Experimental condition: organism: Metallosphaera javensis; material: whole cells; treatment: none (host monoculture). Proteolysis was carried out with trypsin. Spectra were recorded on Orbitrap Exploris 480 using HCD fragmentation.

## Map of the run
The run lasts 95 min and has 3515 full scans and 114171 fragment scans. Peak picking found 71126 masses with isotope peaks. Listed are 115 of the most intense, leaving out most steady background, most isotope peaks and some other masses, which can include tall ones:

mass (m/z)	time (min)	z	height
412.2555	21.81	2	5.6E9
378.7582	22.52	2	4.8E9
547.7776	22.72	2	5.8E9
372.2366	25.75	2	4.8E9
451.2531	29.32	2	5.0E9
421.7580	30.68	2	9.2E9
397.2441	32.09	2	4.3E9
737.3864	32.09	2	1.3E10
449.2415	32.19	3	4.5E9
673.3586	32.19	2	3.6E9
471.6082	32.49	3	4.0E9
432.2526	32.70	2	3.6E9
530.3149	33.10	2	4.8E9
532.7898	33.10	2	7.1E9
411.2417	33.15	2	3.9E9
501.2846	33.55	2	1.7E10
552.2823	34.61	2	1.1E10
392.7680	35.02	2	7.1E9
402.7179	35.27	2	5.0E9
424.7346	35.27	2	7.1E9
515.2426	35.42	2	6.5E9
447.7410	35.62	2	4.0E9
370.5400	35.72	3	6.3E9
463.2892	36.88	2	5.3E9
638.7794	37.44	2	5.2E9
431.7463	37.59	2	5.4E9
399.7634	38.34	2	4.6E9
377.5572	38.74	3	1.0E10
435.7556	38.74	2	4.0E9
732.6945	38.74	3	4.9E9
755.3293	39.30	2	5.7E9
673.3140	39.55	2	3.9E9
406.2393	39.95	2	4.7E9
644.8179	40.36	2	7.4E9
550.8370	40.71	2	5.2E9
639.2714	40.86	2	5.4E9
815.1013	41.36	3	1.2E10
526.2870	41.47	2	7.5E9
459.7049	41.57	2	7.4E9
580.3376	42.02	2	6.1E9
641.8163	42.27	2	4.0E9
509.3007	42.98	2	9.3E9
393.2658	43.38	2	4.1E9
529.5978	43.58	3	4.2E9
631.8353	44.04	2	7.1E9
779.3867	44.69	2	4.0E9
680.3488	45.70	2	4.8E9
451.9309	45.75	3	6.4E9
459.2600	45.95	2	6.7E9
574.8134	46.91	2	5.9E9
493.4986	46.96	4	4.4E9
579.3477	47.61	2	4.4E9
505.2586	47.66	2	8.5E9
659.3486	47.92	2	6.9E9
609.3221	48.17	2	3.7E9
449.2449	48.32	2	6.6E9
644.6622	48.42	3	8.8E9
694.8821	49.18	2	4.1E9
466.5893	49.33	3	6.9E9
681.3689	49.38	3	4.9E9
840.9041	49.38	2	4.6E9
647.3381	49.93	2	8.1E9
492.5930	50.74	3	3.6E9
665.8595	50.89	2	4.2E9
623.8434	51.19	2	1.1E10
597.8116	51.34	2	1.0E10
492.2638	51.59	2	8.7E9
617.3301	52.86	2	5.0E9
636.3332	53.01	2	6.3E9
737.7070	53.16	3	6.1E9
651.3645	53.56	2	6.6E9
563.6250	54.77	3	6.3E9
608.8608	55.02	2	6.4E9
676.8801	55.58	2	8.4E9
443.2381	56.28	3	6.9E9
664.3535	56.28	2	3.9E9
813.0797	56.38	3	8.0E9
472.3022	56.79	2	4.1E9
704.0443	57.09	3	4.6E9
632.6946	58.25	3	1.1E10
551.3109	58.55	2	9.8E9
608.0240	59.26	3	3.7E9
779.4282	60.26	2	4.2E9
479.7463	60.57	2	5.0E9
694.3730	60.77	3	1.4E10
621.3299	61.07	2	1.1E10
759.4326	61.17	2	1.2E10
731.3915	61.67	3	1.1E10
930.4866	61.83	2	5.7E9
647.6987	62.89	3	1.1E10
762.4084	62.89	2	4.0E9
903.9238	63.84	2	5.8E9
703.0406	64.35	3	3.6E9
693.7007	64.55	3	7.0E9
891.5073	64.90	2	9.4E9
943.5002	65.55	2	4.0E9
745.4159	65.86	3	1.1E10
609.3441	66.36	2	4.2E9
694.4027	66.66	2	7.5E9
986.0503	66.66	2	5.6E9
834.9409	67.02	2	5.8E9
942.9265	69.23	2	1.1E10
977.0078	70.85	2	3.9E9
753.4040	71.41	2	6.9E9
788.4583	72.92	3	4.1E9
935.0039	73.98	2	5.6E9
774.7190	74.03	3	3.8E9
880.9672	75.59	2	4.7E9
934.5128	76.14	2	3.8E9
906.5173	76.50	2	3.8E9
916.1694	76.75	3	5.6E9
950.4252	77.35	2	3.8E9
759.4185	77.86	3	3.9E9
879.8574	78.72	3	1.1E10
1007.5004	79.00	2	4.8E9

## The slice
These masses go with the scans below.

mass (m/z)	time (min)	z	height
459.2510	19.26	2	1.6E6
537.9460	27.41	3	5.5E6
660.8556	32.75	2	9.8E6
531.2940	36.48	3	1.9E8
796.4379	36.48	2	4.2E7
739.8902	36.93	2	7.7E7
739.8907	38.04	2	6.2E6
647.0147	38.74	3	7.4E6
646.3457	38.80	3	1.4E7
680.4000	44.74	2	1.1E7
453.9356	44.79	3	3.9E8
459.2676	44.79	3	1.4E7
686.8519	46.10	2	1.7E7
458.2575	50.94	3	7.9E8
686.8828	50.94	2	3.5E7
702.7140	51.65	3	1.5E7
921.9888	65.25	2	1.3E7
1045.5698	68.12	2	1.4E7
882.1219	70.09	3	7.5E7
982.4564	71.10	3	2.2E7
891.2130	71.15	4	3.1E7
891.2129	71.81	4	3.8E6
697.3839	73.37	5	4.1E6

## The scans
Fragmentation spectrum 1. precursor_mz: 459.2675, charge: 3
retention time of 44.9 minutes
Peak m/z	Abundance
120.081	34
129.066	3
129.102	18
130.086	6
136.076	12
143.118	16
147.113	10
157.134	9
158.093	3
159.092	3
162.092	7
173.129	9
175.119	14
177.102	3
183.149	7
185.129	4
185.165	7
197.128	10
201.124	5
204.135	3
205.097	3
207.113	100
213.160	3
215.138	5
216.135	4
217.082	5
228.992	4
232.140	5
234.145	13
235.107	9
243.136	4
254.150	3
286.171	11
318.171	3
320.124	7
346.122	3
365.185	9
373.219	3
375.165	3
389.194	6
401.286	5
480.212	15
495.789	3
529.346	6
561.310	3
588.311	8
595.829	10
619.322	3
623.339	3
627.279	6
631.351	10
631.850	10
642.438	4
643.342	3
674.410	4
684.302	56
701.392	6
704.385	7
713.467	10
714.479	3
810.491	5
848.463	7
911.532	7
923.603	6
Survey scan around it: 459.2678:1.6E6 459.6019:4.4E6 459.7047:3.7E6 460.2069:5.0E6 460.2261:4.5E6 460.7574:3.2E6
Ion assignments: y1 at 175.119 | y3 at 401.286 | y4 at 529.346 | y6 at 713.467 | y8 at 923.603 | y1-NH3 at 158.093 | b4-CH4SO at 389.194
Interpretation: M[Oxidation]PAHPIALQLIR
Reliability: strong
Next best: none
Probably mixed in: SFGFDMSK, charge 2, m/z 459.70; its peaks: y1 at 147.113 | y2 at 234.145 | b2 at 235.107 | y3 at 365.185 | y4 at 480.212 | y5 at 627.279 | y6 at 684.302

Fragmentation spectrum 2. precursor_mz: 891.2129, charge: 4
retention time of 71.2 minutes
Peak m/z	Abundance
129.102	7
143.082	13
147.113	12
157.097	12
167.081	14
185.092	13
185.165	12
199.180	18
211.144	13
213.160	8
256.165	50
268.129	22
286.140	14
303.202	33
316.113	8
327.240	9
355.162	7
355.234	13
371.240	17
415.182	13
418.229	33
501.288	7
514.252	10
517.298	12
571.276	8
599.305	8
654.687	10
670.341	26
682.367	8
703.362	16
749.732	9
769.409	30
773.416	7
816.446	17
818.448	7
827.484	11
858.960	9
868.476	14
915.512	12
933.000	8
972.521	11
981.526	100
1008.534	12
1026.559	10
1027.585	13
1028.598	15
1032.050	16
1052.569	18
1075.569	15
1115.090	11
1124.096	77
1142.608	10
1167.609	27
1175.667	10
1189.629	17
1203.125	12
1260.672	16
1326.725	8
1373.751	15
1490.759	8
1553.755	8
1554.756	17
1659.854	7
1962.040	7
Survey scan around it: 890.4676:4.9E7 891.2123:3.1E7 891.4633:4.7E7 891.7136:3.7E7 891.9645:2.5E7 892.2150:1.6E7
Ion assignments: y1 at 147.113 | y3 at 303.202 | y4 at 418.229 | y5 at 517.298 | y7 at 703.362 | y8 at 816.446 | y9 at 915.512 | y10 at 1052.569 | y11 at 1189.629 | y12 at 1260.672 | y13 at 1373.751 | y15^2 at 818.448 | y18^2 at 933.000 | y19 at 1962.040 | y19^2 at 981.526 | y19^3 at 654.687 | y20^2 at 1032.050 | y21^2 at 1075.569 | y22^2 at 1124.096 | y22^3 at 749.732 | y23^2 at 1167.609 | y24^2 at 1203.125 | b2 at 143.082 | b3 at 256.165 | b4 at 355.234 | b6 at 599.305 | b7 at 670.341 | b8 at 769.409 | b9 at 868.476 | y1-H2O at 129.102 | y19-H2O^2 at 972.521 | y22-H2O^2 at 1115.090 | b11-H2O at 1008.534 | a4 at 327.240 | internal-VG at 157.097 | internal-SP-H2O at 167.081 | internal-SP at 185.092 | internal-LV-CO at 185.165 | internal-LV at 213.160 | internal-DAV at 286.140 | internal-EDA at 316.113 | internal-VEDA at 415.182
Interpretation: AALVEDAVVGTMASPSTPGTAYVLAHHVLGEVN[Deamidated]GVK
Reliability: very strong
Next best: none

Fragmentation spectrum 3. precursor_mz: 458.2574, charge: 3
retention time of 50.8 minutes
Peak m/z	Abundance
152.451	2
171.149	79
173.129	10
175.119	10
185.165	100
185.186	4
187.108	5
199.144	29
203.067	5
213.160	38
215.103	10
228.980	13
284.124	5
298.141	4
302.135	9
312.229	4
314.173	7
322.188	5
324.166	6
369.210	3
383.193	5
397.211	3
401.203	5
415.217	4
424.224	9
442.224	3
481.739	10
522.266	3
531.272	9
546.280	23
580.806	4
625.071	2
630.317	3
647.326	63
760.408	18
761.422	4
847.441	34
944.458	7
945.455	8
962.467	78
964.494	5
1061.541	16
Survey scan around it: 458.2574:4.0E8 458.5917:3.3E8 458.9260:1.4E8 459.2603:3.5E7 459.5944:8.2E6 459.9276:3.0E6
Ion assignments: y1 at 175.119 | y2 at 322.188 | y4 at 546.280 | y5 at 647.326 | y5^2 at 324.166 | y6 at 760.408 | y7 at 847.441 | y7^2 at 424.224 | y8 at 962.467 | y8^2 at 481.739 | y9 at 1061.541 | y9^2 at 531.272 | y10^2 at 580.806 | b2 at 213.160 | b3 at 312.229 | y3-NH3 at 442.224 | y7-H2O^2 at 415.217 | y8-H2O at 944.458 | y8-NH3 at 945.455 | y9-H2O^2 at 522.266 | a2 at 185.165 | internal-VV-CO at 171.149 | internal-VD-CO at 187.108 | internal-VV at 199.144 | internal-DS at 203.067 | internal-VD at 215.103 | internal-VDS-H2O at 284.124 | internal-VDS at 302.135 | internal-VVD at 314.173 | internal-VVDS at 401.203
Interpretation: LVVVDSITSHFR
Reliability: very strong
Next best: none

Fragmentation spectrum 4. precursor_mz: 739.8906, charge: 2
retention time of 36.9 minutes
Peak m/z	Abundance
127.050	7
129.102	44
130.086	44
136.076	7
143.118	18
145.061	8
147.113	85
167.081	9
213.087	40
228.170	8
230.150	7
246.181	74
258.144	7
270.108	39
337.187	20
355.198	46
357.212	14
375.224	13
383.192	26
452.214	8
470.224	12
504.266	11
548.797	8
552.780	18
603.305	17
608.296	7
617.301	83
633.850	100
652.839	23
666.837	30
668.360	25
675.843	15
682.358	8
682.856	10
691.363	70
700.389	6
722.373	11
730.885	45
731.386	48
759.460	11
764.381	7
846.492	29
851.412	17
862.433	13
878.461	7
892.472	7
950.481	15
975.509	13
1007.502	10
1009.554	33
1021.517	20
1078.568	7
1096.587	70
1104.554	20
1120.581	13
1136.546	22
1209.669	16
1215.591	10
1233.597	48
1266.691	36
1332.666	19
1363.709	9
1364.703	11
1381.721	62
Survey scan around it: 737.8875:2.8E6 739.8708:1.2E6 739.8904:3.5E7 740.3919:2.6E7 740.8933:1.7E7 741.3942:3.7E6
Ion assignments: y1 at 147.113 | y2 at 246.181 | y3 at 375.224 | y4 at 504.266 | y8 at 1009.554 | y10 at 1266.691 | y10^2 at 633.850 | b2 at 213.087 | b4 at 470.224 | b8 at 975.509 | b9 at 1104.554 | b9^2 at 552.780 | b10 at 1233.597 | b10^2 at 617.301 | b11 at 1332.666 | b11^2 at 666.837 | y1-H2O at 129.102 | y1-NH3 at 130.086 | y2-H2O at 228.170 | y3-H2O at 357.212 | y7-H2O at 878.461 | y9-H2O at 1120.581 | b4-H2O at 452.214 | b10-H2O at 1215.591 | b10-H2O^2 at 608.296 | prec-H2O^2 at 730.885 | internal-KT at 230.150 | internal-KE at 258.144 | internal-PKE-H2O at 337.187 | internal-PKE at 355.198 | imm. Y at 136.076 | prec-H2O^2 13C at 731.386
Interpretation: DPKEIYKTEEVK
Reliability: moderate
Next best: none

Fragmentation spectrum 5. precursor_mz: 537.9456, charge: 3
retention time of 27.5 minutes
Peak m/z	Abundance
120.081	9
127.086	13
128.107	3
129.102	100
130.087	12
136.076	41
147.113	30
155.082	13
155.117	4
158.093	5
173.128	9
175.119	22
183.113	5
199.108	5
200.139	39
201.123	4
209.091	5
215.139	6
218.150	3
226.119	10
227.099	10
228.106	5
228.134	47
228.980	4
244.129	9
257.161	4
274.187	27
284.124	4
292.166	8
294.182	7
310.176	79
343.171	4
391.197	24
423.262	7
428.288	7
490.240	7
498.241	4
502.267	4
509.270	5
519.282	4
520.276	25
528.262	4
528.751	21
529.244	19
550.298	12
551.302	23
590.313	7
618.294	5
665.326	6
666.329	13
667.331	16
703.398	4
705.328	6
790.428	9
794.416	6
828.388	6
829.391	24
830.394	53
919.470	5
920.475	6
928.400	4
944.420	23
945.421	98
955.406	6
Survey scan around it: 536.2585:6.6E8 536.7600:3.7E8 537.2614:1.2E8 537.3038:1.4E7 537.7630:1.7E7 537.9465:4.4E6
Ion assignments: y1 at 147.113 | y2 at 218.150 | y4 at 428.288 | y7 at 794.416 | b3 at 343.171 | b4 at 490.240 | b5 at 618.294 | b6 at 705.328 | y1-H2O at 129.102 | y1-NH3 at 130.087 | y2-H2O at 200.139 | y2-NH3 at 201.123 | imm. F at 120.081
Interpretation: RDAFQSINDHPLAK
Reliability: strong
Next best: none

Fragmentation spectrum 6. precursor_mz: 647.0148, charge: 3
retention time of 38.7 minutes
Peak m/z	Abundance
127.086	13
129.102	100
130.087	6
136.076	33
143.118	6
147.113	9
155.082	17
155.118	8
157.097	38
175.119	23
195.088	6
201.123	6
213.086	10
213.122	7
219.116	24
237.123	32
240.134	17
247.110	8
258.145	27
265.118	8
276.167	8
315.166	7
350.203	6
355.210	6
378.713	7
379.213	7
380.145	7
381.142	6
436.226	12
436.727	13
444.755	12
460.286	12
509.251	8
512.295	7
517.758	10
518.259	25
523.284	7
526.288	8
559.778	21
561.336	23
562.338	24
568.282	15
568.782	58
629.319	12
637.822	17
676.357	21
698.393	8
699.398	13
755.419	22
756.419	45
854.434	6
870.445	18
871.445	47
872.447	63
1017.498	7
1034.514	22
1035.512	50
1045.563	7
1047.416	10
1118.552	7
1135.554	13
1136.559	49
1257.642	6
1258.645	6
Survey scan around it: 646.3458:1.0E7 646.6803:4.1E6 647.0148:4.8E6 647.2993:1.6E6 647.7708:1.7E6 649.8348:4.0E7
Ion assignments: no assignments
Interpretation: unidentified

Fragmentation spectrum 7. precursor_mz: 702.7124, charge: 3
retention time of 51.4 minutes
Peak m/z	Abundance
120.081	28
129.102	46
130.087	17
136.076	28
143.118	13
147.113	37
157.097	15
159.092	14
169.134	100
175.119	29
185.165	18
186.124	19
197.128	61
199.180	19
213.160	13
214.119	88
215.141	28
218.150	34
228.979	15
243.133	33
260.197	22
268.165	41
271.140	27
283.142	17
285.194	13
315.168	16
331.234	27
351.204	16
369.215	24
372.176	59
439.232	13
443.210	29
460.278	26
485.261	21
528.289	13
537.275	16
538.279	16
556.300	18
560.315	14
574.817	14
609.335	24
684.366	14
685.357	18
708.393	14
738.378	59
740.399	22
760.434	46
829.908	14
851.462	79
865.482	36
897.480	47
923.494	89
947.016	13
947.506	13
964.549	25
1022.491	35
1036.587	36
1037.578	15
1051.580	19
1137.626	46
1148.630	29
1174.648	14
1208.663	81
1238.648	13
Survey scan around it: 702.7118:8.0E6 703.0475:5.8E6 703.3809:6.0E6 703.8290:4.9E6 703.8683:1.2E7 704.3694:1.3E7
Ion assignments: no assignments
Interpretation: unassigned

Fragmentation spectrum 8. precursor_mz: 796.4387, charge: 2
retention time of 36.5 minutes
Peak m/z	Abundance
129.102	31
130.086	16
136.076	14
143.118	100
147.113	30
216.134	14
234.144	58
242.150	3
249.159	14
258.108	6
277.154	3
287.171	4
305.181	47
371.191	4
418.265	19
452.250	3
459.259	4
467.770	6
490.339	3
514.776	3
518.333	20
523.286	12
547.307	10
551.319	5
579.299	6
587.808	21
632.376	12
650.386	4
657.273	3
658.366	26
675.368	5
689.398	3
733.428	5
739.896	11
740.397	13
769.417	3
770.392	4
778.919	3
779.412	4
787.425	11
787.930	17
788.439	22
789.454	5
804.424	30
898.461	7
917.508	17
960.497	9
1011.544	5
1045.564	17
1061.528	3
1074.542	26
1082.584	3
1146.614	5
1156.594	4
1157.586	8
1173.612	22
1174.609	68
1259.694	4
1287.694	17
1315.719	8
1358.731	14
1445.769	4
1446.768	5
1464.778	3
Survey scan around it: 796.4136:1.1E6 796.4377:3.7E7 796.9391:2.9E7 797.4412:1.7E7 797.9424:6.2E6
Ion assignments: y1 at 147.113 | y2 at 234.144 | y3 at 305.181 | y4 at 418.265 | y5 at 547.307 | y6 at 675.368 | y9 at 960.497 | y10 at 1074.542 | y11 at 1173.612 | y12 at 1315.719 | y12^2 at 658.366 | y13^2 at 739.896 | b2 at 277.154 | b4 at 518.333 | b5 at 632.376 | b6 at 689.398 | b7 at 804.424 | b8 at 917.508 | b8^2 at 459.259 | b9 at 1045.564 | b9^2 at 523.286 | b10 at 1174.609 | b10^2 at 587.808 | b11 at 1287.694 | b12 at 1358.731 | b13 at 1445.769 | y1-H2O at 129.102 | y1-NH3 at 130.086 | y2-H2O at 216.134 | y3-H2O at 287.171 | b9-NH3^2 at 514.776 | b10-H2O at 1156.594 | b10-NH3 at 1157.586 | b10-NH3^2 at 579.299 | a2 at 249.159 | a4 at 490.339 | a10 at 1146.614 | a11 at 1259.694 | prec-H2O^2 at 787.425 | prec-NH3^2 at 787.930 | internal-LQ at 242.150 | internal-QE at 258.108 | internal-LQE at 371.191 | imm. Y at 136.076 | y13^2 13C at 740.397 | prec-NH3^2 13C at 788.439 | b13 13C at 1446.768
Interpretation: LYK[Methyl]VNGDLQEIASK
Reliability: strong
Next best: none

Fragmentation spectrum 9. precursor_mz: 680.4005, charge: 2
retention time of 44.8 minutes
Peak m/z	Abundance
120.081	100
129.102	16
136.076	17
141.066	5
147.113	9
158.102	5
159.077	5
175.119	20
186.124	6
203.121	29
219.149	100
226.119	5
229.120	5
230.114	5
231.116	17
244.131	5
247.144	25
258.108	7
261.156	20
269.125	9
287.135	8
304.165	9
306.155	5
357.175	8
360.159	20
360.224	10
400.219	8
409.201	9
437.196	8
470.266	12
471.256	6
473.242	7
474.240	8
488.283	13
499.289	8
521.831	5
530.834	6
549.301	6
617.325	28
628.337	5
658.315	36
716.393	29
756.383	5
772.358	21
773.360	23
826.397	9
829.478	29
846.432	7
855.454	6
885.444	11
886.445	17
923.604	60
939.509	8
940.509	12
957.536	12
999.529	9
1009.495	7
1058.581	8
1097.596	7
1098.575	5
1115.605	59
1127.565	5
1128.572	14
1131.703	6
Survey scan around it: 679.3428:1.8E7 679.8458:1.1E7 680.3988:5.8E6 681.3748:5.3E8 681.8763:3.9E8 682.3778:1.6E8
Ion assignments: y1 at 175.119 | y8 at 923.604 | y9^2 at 530.834 | y10 at 1131.703 | b4 at 437.196 | b9-H2O^2 at 471.256 | a4 at 409.201
Interpretation: MPAHPIALQLIR
Reliability: strong
Next best: none
Probably mixed in: FVGTQLVEQVNK, charge 2, m/z 681.37; its peaks: y1 at 147.113 | b2 at 247.144 | y2 at 261.156 | b3 at 304.165 | y3 at 360.224 | y4 at 488.283 | y5 at 617.325 | y6 at 716.393 | y7 at 829.478 | y8 at 957.536 | y9 at 1058.581 | y10 at 1115.605

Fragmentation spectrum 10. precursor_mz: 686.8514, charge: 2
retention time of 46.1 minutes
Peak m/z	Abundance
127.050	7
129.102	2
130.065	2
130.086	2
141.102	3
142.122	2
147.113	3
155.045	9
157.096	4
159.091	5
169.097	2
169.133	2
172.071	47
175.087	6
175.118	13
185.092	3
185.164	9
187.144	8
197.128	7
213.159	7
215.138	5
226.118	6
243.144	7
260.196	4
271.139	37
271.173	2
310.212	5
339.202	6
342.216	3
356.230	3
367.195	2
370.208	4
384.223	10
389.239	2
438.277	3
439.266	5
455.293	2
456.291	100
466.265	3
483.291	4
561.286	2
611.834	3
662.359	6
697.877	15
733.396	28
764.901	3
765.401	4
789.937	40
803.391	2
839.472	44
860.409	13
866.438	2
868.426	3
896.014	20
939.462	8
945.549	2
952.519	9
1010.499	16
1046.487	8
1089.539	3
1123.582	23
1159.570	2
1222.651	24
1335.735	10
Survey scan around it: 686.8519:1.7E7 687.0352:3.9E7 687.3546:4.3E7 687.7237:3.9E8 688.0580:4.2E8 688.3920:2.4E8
Ion assignments: no assignments
Interpretation: no confident match

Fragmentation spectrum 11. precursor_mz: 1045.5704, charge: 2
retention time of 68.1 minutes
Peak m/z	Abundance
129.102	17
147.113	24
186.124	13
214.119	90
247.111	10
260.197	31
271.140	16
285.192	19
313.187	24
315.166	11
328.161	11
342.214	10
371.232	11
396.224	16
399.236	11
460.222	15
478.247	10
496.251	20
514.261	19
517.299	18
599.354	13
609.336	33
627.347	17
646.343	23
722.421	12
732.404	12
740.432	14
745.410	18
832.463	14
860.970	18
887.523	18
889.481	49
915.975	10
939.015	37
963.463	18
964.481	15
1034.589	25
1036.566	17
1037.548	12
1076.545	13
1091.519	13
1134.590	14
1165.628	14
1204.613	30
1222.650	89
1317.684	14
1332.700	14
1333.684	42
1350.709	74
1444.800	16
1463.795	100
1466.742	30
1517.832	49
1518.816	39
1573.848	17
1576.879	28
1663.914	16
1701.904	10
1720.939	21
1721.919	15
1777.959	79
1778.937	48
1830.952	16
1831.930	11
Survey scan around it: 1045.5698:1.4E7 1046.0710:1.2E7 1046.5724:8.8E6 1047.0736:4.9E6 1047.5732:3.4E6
Ion assignments: no assignments
Interpretation: no reliable match

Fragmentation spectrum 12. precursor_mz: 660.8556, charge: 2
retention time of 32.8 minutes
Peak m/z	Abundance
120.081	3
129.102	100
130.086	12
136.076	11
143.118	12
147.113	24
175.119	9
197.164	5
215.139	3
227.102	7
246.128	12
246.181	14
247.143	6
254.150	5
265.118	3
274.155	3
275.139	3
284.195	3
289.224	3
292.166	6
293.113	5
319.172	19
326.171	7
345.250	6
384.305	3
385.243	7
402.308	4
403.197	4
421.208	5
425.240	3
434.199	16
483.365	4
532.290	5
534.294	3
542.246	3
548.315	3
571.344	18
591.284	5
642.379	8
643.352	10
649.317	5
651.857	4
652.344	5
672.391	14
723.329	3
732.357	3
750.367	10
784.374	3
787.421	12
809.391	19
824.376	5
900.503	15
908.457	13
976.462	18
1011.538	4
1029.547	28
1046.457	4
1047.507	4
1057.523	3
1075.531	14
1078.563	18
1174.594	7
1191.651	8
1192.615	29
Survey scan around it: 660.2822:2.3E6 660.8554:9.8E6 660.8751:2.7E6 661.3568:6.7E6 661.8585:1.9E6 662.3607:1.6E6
Ion assignments: no assignments
Interpretation: unknown

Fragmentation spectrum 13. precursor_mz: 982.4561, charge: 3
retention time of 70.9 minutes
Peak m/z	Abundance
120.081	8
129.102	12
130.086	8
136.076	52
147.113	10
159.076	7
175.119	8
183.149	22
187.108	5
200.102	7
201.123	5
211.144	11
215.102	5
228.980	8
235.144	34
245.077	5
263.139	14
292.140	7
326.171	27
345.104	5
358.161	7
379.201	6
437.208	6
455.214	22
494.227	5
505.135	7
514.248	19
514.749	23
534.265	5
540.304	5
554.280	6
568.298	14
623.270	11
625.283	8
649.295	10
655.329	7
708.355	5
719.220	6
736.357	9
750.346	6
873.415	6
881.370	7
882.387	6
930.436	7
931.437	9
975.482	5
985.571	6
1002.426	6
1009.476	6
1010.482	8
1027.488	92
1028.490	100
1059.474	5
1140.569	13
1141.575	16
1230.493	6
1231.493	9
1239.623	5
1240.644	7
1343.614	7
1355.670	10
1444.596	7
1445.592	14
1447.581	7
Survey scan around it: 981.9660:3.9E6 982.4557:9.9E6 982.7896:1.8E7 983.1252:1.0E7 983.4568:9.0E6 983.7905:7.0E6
Ion assignments: y1 at 147.113 | y3 at 379.201 | y4 at 494.227 | y5 at 623.270 | y6 at 736.357 | y7 at 873.415 | y7^2 at 437.208 | y8 at 930.436 | y9 at 1027.488 | y9^2 at 514.248 | y10 at 1140.569 | b2 at 263.139 | y1-H2O at 129.102 | y1-NH3 at 130.086 | y9-H2O at 1009.476 | a2 at 235.144 | internal-PGH at 292.140 | internal-PLD at 326.171 | internal-DGGD at 345.104 | internal-LDE at 358.161 | internal-PLDE at 455.214 | internal-PGHIE at 534.265 | internal-PLDEL at 568.298 | internal-PGHIED at 649.295 | internal-PLDELS at 655.329 | imm. Y at 136.076 | y9^2 13C at 514.749 | y9 13C at 1028.490 | y10 13C at 1141.575
Interpretation: VYPLDELSAC[Carbamidomethyl]DGGDVDVIPGHIEDTMK
Reliability: strong
Next best: none

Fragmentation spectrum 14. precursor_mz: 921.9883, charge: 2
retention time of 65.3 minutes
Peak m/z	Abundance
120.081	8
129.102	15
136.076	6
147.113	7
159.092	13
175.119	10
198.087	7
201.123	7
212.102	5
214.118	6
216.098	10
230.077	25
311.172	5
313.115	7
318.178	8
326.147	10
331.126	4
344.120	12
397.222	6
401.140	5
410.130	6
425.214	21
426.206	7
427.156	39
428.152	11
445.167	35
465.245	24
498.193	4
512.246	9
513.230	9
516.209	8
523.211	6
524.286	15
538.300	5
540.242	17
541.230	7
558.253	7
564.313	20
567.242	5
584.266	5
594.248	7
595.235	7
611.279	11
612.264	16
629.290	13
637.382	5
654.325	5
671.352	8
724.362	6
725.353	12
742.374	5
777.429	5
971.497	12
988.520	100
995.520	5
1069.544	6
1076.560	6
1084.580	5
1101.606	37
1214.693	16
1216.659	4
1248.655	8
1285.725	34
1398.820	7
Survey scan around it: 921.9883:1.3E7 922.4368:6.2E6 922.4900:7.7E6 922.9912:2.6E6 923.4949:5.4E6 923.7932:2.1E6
Ion assignments: y1 at 147.113 | y3 at 318.178 | y4 at 465.245 | y5 at 564.313 | y7 at 777.429 | y9 at 988.520 | y10 at 1101.606 | y11 at 1214.693 | y12 at 1285.725 | y13 at 1398.820 | b2 at 230.077 | b3 at 344.120 | b4 at 445.167 | b5 at 558.253 | b6 at 629.290 | b7 at 742.374 | y1-H2O at 129.102 | y9-NH3 at 971.497 | y10-NH3 at 1084.580 | b4-H2O at 427.156 | b5-H2O at 540.242 | b5-NH3 at 541.230 | b6-H2O at 611.279 | b6-NH3 at 612.264 | b7-H2O at 724.362 | b7-NH3 at 725.353 | internal-NT-H2O at 198.087 | internal-PN at 212.102 | internal-NV at 214.118 | internal-NT at 216.098 | internal-DNT-H2O at 313.115 | internal-PNN at 326.147 | internal-DNT at 331.126 | internal-PNNV at 425.214 | internal-PNNVV at 524.286 | internal-PNNVVF at 671.352 | imm. F at 120.081
Interpretation: NDNTIAIIPNNVVFGNK
Reliability: very strong
Next best: none

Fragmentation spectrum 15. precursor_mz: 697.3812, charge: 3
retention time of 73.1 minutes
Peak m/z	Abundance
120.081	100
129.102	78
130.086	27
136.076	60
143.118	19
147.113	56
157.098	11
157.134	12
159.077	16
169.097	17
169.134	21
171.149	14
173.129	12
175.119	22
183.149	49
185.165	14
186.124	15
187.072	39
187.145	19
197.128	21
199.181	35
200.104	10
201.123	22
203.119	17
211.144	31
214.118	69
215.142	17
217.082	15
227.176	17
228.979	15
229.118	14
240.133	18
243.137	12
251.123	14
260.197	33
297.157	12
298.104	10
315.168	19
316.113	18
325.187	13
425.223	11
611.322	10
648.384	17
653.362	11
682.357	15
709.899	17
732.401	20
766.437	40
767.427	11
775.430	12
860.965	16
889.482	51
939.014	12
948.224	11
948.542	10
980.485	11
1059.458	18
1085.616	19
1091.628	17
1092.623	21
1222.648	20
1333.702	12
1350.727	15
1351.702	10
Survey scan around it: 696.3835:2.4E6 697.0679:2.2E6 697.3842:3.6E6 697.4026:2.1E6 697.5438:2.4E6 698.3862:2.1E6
Ion assignments: no assignments
Interpretation: no reliable match

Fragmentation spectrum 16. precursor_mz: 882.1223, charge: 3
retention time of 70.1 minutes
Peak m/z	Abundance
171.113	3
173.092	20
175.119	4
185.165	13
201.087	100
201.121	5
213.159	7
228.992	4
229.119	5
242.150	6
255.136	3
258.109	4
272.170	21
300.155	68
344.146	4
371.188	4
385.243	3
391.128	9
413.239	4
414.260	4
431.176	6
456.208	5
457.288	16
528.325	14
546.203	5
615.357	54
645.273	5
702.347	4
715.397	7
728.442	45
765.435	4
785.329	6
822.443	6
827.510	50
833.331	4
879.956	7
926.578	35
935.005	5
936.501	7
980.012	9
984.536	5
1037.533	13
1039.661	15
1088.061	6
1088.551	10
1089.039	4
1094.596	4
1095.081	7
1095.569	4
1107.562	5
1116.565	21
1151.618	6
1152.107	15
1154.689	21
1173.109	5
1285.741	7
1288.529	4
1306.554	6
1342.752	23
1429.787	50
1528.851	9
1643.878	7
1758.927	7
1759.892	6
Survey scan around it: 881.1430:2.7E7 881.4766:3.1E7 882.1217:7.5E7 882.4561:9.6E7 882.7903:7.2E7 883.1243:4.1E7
Ion assignments: y1 at 175.119 | y2 at 272.170 | y4 at 457.288 | y5 at 528.325 | y6 at 615.357 | y7 at 728.442 | y8 at 827.510 | y8^2 at 414.260 | y9 at 926.578 | y10 at 1039.661 | y11 at 1154.689 | internal-LDD at 344.146 | internal-SLDD at 431.176
Interpretation: ANVLGTNSLDDVSGM[Oxidation]DIVVISAGKPR
Reliability: strong
Next best: none

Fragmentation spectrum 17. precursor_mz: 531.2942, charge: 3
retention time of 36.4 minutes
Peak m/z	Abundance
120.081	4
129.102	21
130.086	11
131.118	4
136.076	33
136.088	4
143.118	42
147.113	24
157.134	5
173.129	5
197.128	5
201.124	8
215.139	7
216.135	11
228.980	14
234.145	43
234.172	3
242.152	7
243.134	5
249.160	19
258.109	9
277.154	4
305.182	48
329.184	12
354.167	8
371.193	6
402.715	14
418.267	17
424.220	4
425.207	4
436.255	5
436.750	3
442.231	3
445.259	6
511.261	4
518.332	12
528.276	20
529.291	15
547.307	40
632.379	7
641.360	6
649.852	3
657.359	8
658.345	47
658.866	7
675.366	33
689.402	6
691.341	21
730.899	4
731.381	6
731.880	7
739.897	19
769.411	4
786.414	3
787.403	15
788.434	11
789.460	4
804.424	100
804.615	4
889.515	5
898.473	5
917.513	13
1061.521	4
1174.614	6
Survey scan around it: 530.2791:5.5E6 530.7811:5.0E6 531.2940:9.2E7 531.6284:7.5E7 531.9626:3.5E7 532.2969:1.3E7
Same neutral mass as scan 8, in a different charge state and at about the same time. Shared peaks include that scan's b10, y1, y2, y3, y4, y5, y6 and y13^2.
Ion assignments: y1 at 147.113 | y2 at 234.145 | y3 at 305.182 | y4 at 418.267 | y5 at 547.307 | y6 at 675.366 | y13^2 at 739.897 | b2 at 277.154 | b4 at 518.332 | b5 at 632.379 | b6 at 689.402 | b7 at 804.424 | b7^2 at 402.715 | b8 at 917.513 | b10 at 1174.614 | y1-H2O at 129.102 | y1-NH3 at 130.086 | y2-H2O at 216.135 | y4-NH3^2 at 201.124 | y6-H2O at 657.359 | y6-NH3 at 658.345 | y6-H2O^2 at 329.184 | y12-NH3^2 at 649.852 | y13-H2O^2 at 730.899 | y13-NH3^2 at 731.381 | b7-H2O at 786.414 | b7-NH3 at 787.403 | a2 at 249.160 | a8 at 889.515 | internal-EI-CO at 215.139 | internal-LQ at 242.152 | internal-EI at 243.134 | internal-QE at 258.109 | internal-LQE at 371.193 | internal-QEIA at 442.231 | imm. Y at 136.076 | y13-NH3^2 13C at 731.880
Interpretation: LYK[Methyl]VNGDLQEIASK
Reliability: strong
Next best: none

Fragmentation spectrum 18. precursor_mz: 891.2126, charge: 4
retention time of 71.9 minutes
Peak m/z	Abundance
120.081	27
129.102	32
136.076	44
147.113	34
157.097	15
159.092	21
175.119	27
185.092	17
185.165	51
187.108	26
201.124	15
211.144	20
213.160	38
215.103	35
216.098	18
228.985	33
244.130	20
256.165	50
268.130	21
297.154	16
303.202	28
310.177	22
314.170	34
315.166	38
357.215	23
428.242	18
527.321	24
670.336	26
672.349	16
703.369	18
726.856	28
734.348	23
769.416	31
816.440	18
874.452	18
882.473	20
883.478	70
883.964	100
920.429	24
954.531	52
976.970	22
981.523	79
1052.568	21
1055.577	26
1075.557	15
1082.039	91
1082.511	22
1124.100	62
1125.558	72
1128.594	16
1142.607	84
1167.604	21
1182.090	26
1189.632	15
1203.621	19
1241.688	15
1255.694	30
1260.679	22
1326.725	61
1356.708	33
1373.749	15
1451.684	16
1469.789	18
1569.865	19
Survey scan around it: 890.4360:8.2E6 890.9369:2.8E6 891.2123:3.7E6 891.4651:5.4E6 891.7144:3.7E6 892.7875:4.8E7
The same precursor as scan 2. Shared peaks include that scan's y10, y11, y12, y13, y19^2, y21^2, y22^2 and y23^2.
Ion assignments: y1 at 147.113 | y3 at 303.202 | y7 at 703.369 | y8 at 816.440 | y10 at 1052.568 | y11 at 1189.632 | y12 at 1260.679 | y13 at 1373.749 | y19^2 at 981.523 | y21^2 at 1075.557 | y22^2 at 1124.100 | y23^2 at 1167.604 | b3 at 256.165 | b7 at 670.336 | b8 at 769.416 | y1-H2O at 129.102 | y6-NH3^2 at 315.166 | y13-NH3 at 1356.708 | internal-VVGT at 357.215 | imm. Y at 136.076
Interpretation: AALVEDAVVGTMASPSTPGTAYVLAHHVLGEVN[Deamidated]GVK
Reliability: strong
Next best: none

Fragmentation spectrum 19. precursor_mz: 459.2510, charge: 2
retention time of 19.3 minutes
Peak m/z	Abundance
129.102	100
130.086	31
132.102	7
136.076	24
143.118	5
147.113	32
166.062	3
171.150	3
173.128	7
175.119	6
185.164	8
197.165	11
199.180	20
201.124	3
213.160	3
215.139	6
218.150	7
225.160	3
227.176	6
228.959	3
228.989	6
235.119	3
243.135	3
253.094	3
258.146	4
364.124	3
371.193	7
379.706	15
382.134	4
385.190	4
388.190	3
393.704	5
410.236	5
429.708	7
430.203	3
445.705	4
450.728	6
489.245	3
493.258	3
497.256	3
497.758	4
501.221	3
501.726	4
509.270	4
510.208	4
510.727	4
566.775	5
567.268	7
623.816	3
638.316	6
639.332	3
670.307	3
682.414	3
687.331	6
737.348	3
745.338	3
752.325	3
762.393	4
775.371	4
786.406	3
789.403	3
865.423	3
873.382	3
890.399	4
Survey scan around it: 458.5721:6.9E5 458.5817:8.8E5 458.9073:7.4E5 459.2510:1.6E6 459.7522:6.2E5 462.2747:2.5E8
Ion assignments: no assignments
Interpretation: not identified

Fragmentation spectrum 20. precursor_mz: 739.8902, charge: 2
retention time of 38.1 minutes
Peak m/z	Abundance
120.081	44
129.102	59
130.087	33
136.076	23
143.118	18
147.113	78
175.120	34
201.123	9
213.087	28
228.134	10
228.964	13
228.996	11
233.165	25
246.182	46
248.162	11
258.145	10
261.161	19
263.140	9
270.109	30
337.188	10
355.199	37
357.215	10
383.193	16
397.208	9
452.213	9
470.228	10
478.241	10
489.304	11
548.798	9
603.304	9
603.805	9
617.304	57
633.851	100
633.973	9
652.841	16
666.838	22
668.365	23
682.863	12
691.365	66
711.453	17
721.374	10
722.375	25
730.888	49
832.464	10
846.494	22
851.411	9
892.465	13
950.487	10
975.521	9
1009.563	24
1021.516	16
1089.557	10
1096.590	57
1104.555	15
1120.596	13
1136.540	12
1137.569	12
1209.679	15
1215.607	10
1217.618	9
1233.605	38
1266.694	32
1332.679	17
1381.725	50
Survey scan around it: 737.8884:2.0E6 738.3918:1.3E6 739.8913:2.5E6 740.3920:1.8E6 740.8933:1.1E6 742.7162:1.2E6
Ion assignments: y1 at 147.113 | y8 at 1009.563 | y10 at 1266.694 | y10^2 at 633.851 | b2 at 213.087 | b4 at 470.228 | b8 at 975.521 | b9 at 1104.555 | b11 at 1332.679 | b11^2 at 666.838 | y1-H2O at 129.102 | y1-NH3 at 130.087 | y2-H2O at 258.145 | y3-H2O at 357.215 | y9-H2O at 1120.596 | b4-H2O at 452.213 | prec-H2O^2 at 730.888 | internal-PKE-H2O at 337.188 | internal-PKE at 355.199 | imm. Y at 136.076
Interpretation: DPKEIYKTEVEK
Reliability: weak
Next best: DPKEIYKTEEVK, weak
The peaks leave doubt about the order of one residue pair.

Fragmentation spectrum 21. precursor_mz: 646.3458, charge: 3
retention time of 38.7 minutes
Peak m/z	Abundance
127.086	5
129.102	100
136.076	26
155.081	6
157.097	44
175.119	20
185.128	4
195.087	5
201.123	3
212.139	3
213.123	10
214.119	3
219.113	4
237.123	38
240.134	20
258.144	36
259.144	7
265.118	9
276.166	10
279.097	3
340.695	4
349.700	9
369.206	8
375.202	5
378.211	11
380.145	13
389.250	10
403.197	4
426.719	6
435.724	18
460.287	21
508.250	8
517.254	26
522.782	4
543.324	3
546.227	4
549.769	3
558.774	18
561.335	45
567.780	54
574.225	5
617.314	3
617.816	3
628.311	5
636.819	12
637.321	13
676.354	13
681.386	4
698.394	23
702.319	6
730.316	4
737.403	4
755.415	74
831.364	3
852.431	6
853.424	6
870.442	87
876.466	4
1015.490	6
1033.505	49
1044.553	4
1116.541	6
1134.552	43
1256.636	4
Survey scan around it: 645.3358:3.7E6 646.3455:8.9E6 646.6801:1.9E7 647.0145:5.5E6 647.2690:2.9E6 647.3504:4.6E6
Ion assignments: y6 at 676.354 | y8 at 876.466 | y10 at 1044.553 | y10^2 at 522.782 | y12 at 1256.636 | b2 at 155.081 | b7 at 681.386 | y1-H2O at 129.102 | y2-NH3 at 201.123 | a2 at 127.086
Interpretation: GPINSLVPDPATVPSHHAK
Reliability: very weak
Next best: GPINSLVPDPASIPSHHAK, very weak
The evidence is split between these peptides.

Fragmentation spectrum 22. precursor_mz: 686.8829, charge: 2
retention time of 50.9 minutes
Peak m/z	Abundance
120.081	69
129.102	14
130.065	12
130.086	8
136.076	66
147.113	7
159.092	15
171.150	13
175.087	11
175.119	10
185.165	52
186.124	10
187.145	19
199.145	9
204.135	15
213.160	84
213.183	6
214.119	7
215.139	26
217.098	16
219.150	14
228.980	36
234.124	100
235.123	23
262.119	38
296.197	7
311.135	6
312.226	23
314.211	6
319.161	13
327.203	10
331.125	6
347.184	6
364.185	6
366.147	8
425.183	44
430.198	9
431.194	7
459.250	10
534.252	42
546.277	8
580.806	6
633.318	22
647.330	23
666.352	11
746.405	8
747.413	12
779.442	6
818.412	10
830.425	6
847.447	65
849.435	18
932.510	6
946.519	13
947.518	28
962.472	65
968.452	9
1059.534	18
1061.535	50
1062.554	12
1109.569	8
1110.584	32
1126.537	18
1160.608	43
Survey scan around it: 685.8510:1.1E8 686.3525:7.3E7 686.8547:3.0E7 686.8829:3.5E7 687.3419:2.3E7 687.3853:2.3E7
Same neutral mass as scan 3, in a different charge state and at about the same time. Shared peaks include that scan's b3, y1, y4, y5, y7, y8, y9 and y10^2.
Ion assignments: y1 at 175.119 | y3 at 459.250 | y4 at 546.277 | y5 at 647.330 | y7 at 847.447 | y8 at 962.472 | y9 at 1061.535 | y10 at 1160.608 | y10^2 at 580.806 | b2 at 213.160 | b3 at 312.226 | y7-NH3 at 830.425 | a2 at 185.165 | imm. F at 120.081
Interpretation: LVVVDSITSHFR
Reliability: very strong
Next best: none

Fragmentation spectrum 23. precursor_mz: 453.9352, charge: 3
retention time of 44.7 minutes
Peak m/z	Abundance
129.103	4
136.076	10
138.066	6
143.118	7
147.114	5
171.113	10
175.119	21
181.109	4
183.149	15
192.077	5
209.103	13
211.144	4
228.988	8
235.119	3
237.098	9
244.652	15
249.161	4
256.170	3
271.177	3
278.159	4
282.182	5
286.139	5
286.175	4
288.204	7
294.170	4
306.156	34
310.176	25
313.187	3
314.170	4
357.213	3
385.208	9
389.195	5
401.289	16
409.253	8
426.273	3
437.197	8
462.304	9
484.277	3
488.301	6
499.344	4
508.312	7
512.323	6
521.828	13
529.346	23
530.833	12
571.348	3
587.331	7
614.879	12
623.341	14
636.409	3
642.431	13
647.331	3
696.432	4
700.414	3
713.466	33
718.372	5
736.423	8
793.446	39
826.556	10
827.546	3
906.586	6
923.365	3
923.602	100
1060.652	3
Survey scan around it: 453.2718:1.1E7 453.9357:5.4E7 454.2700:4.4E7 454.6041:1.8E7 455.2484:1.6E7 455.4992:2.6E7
The same neutral mass as scan 9, at another charge and at about the same time. Recurring here: that scan's b4, y1, y8 and y9^2.
Ion assignments: y1 at 175.119 | y2 at 288.204 | y3 at 401.289 | y4 at 529.346 | y5 at 642.431 | y6 at 713.466 | y7 at 826.556 | y8 at 923.602 | y8^2 at 462.304 | y9 at 1060.652 | y9^2 at 530.833 | y11^2 at 614.879 | b4 at 437.197 | b6 at 647.331 | b7 at 718.372 | y2-NH3 at 271.177 | y4-NH3 at 512.323 | y8-NH3 at 906.586 | internal-AH-CO at 181.109 | internal-PI-CO at 183.149 | internal-AH at 209.103 | internal-PI at 211.144 | internal-HP at 235.119 | internal-PIA at 282.182 | internal-PAH at 306.156 | internal-ALQ at 313.187 | internal-IALQ at 426.273 | internal-PAHPIA at 587.331 | internal-PIALQL at 636.409
Interpretation: MPAHPIALQLIR
Reliability: very strong
Next best: none
Probably mixed in: LGIDVVYK, charge 2, m/z 453.77; its peaks: y1 at 147.114 | b2 at 171.113 | y2 at 310.176 | y4 at 508.312 | y5 at 623.341 | y6 at 736.423 | y7 at 793.446

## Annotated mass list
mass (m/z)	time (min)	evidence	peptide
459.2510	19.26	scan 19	no label
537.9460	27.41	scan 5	RDAFQSINDHPLAK
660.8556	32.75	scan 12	no label
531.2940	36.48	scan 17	LYK[Methyl]VNGDLQEIASK
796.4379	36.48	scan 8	LYK[Methyl]VNGDLQEIASK
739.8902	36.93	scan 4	DPKEIYKTEEVK (uncertain)
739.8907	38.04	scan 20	DPKEIYKTEVEK (only a guess)
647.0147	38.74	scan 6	no label
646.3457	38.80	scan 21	GPINSLVPDPATVPSHHAK (only a guess)
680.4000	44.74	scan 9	MPAHPIALQLIR
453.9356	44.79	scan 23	MPAHPIALQLIR
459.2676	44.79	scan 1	M[Oxidation]PAHPIALQLIR
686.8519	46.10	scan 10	no label
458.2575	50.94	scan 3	LVVVDSITSHFR
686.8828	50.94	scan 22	LVVVDSITSHFR
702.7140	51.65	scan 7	no label
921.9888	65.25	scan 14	NDNTIAIIPNNVVFGNK
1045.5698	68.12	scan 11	no label
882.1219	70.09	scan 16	ANVLGTNSLDDVSGM[Oxidation]DIVVISAGKPR
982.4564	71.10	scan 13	VYPLDELSAC[Carbamidomethyl]DGGDVDVIPGHIEDTMK
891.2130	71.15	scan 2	AALVEDAVVGTMASPSTPGTAYVLAHHVLGEVN[Deamidated]GVK
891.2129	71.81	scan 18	AALVEDAVVGTMASPSTPGTAYVLAHHVLGEVN[Deamidated]GVK
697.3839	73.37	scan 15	no label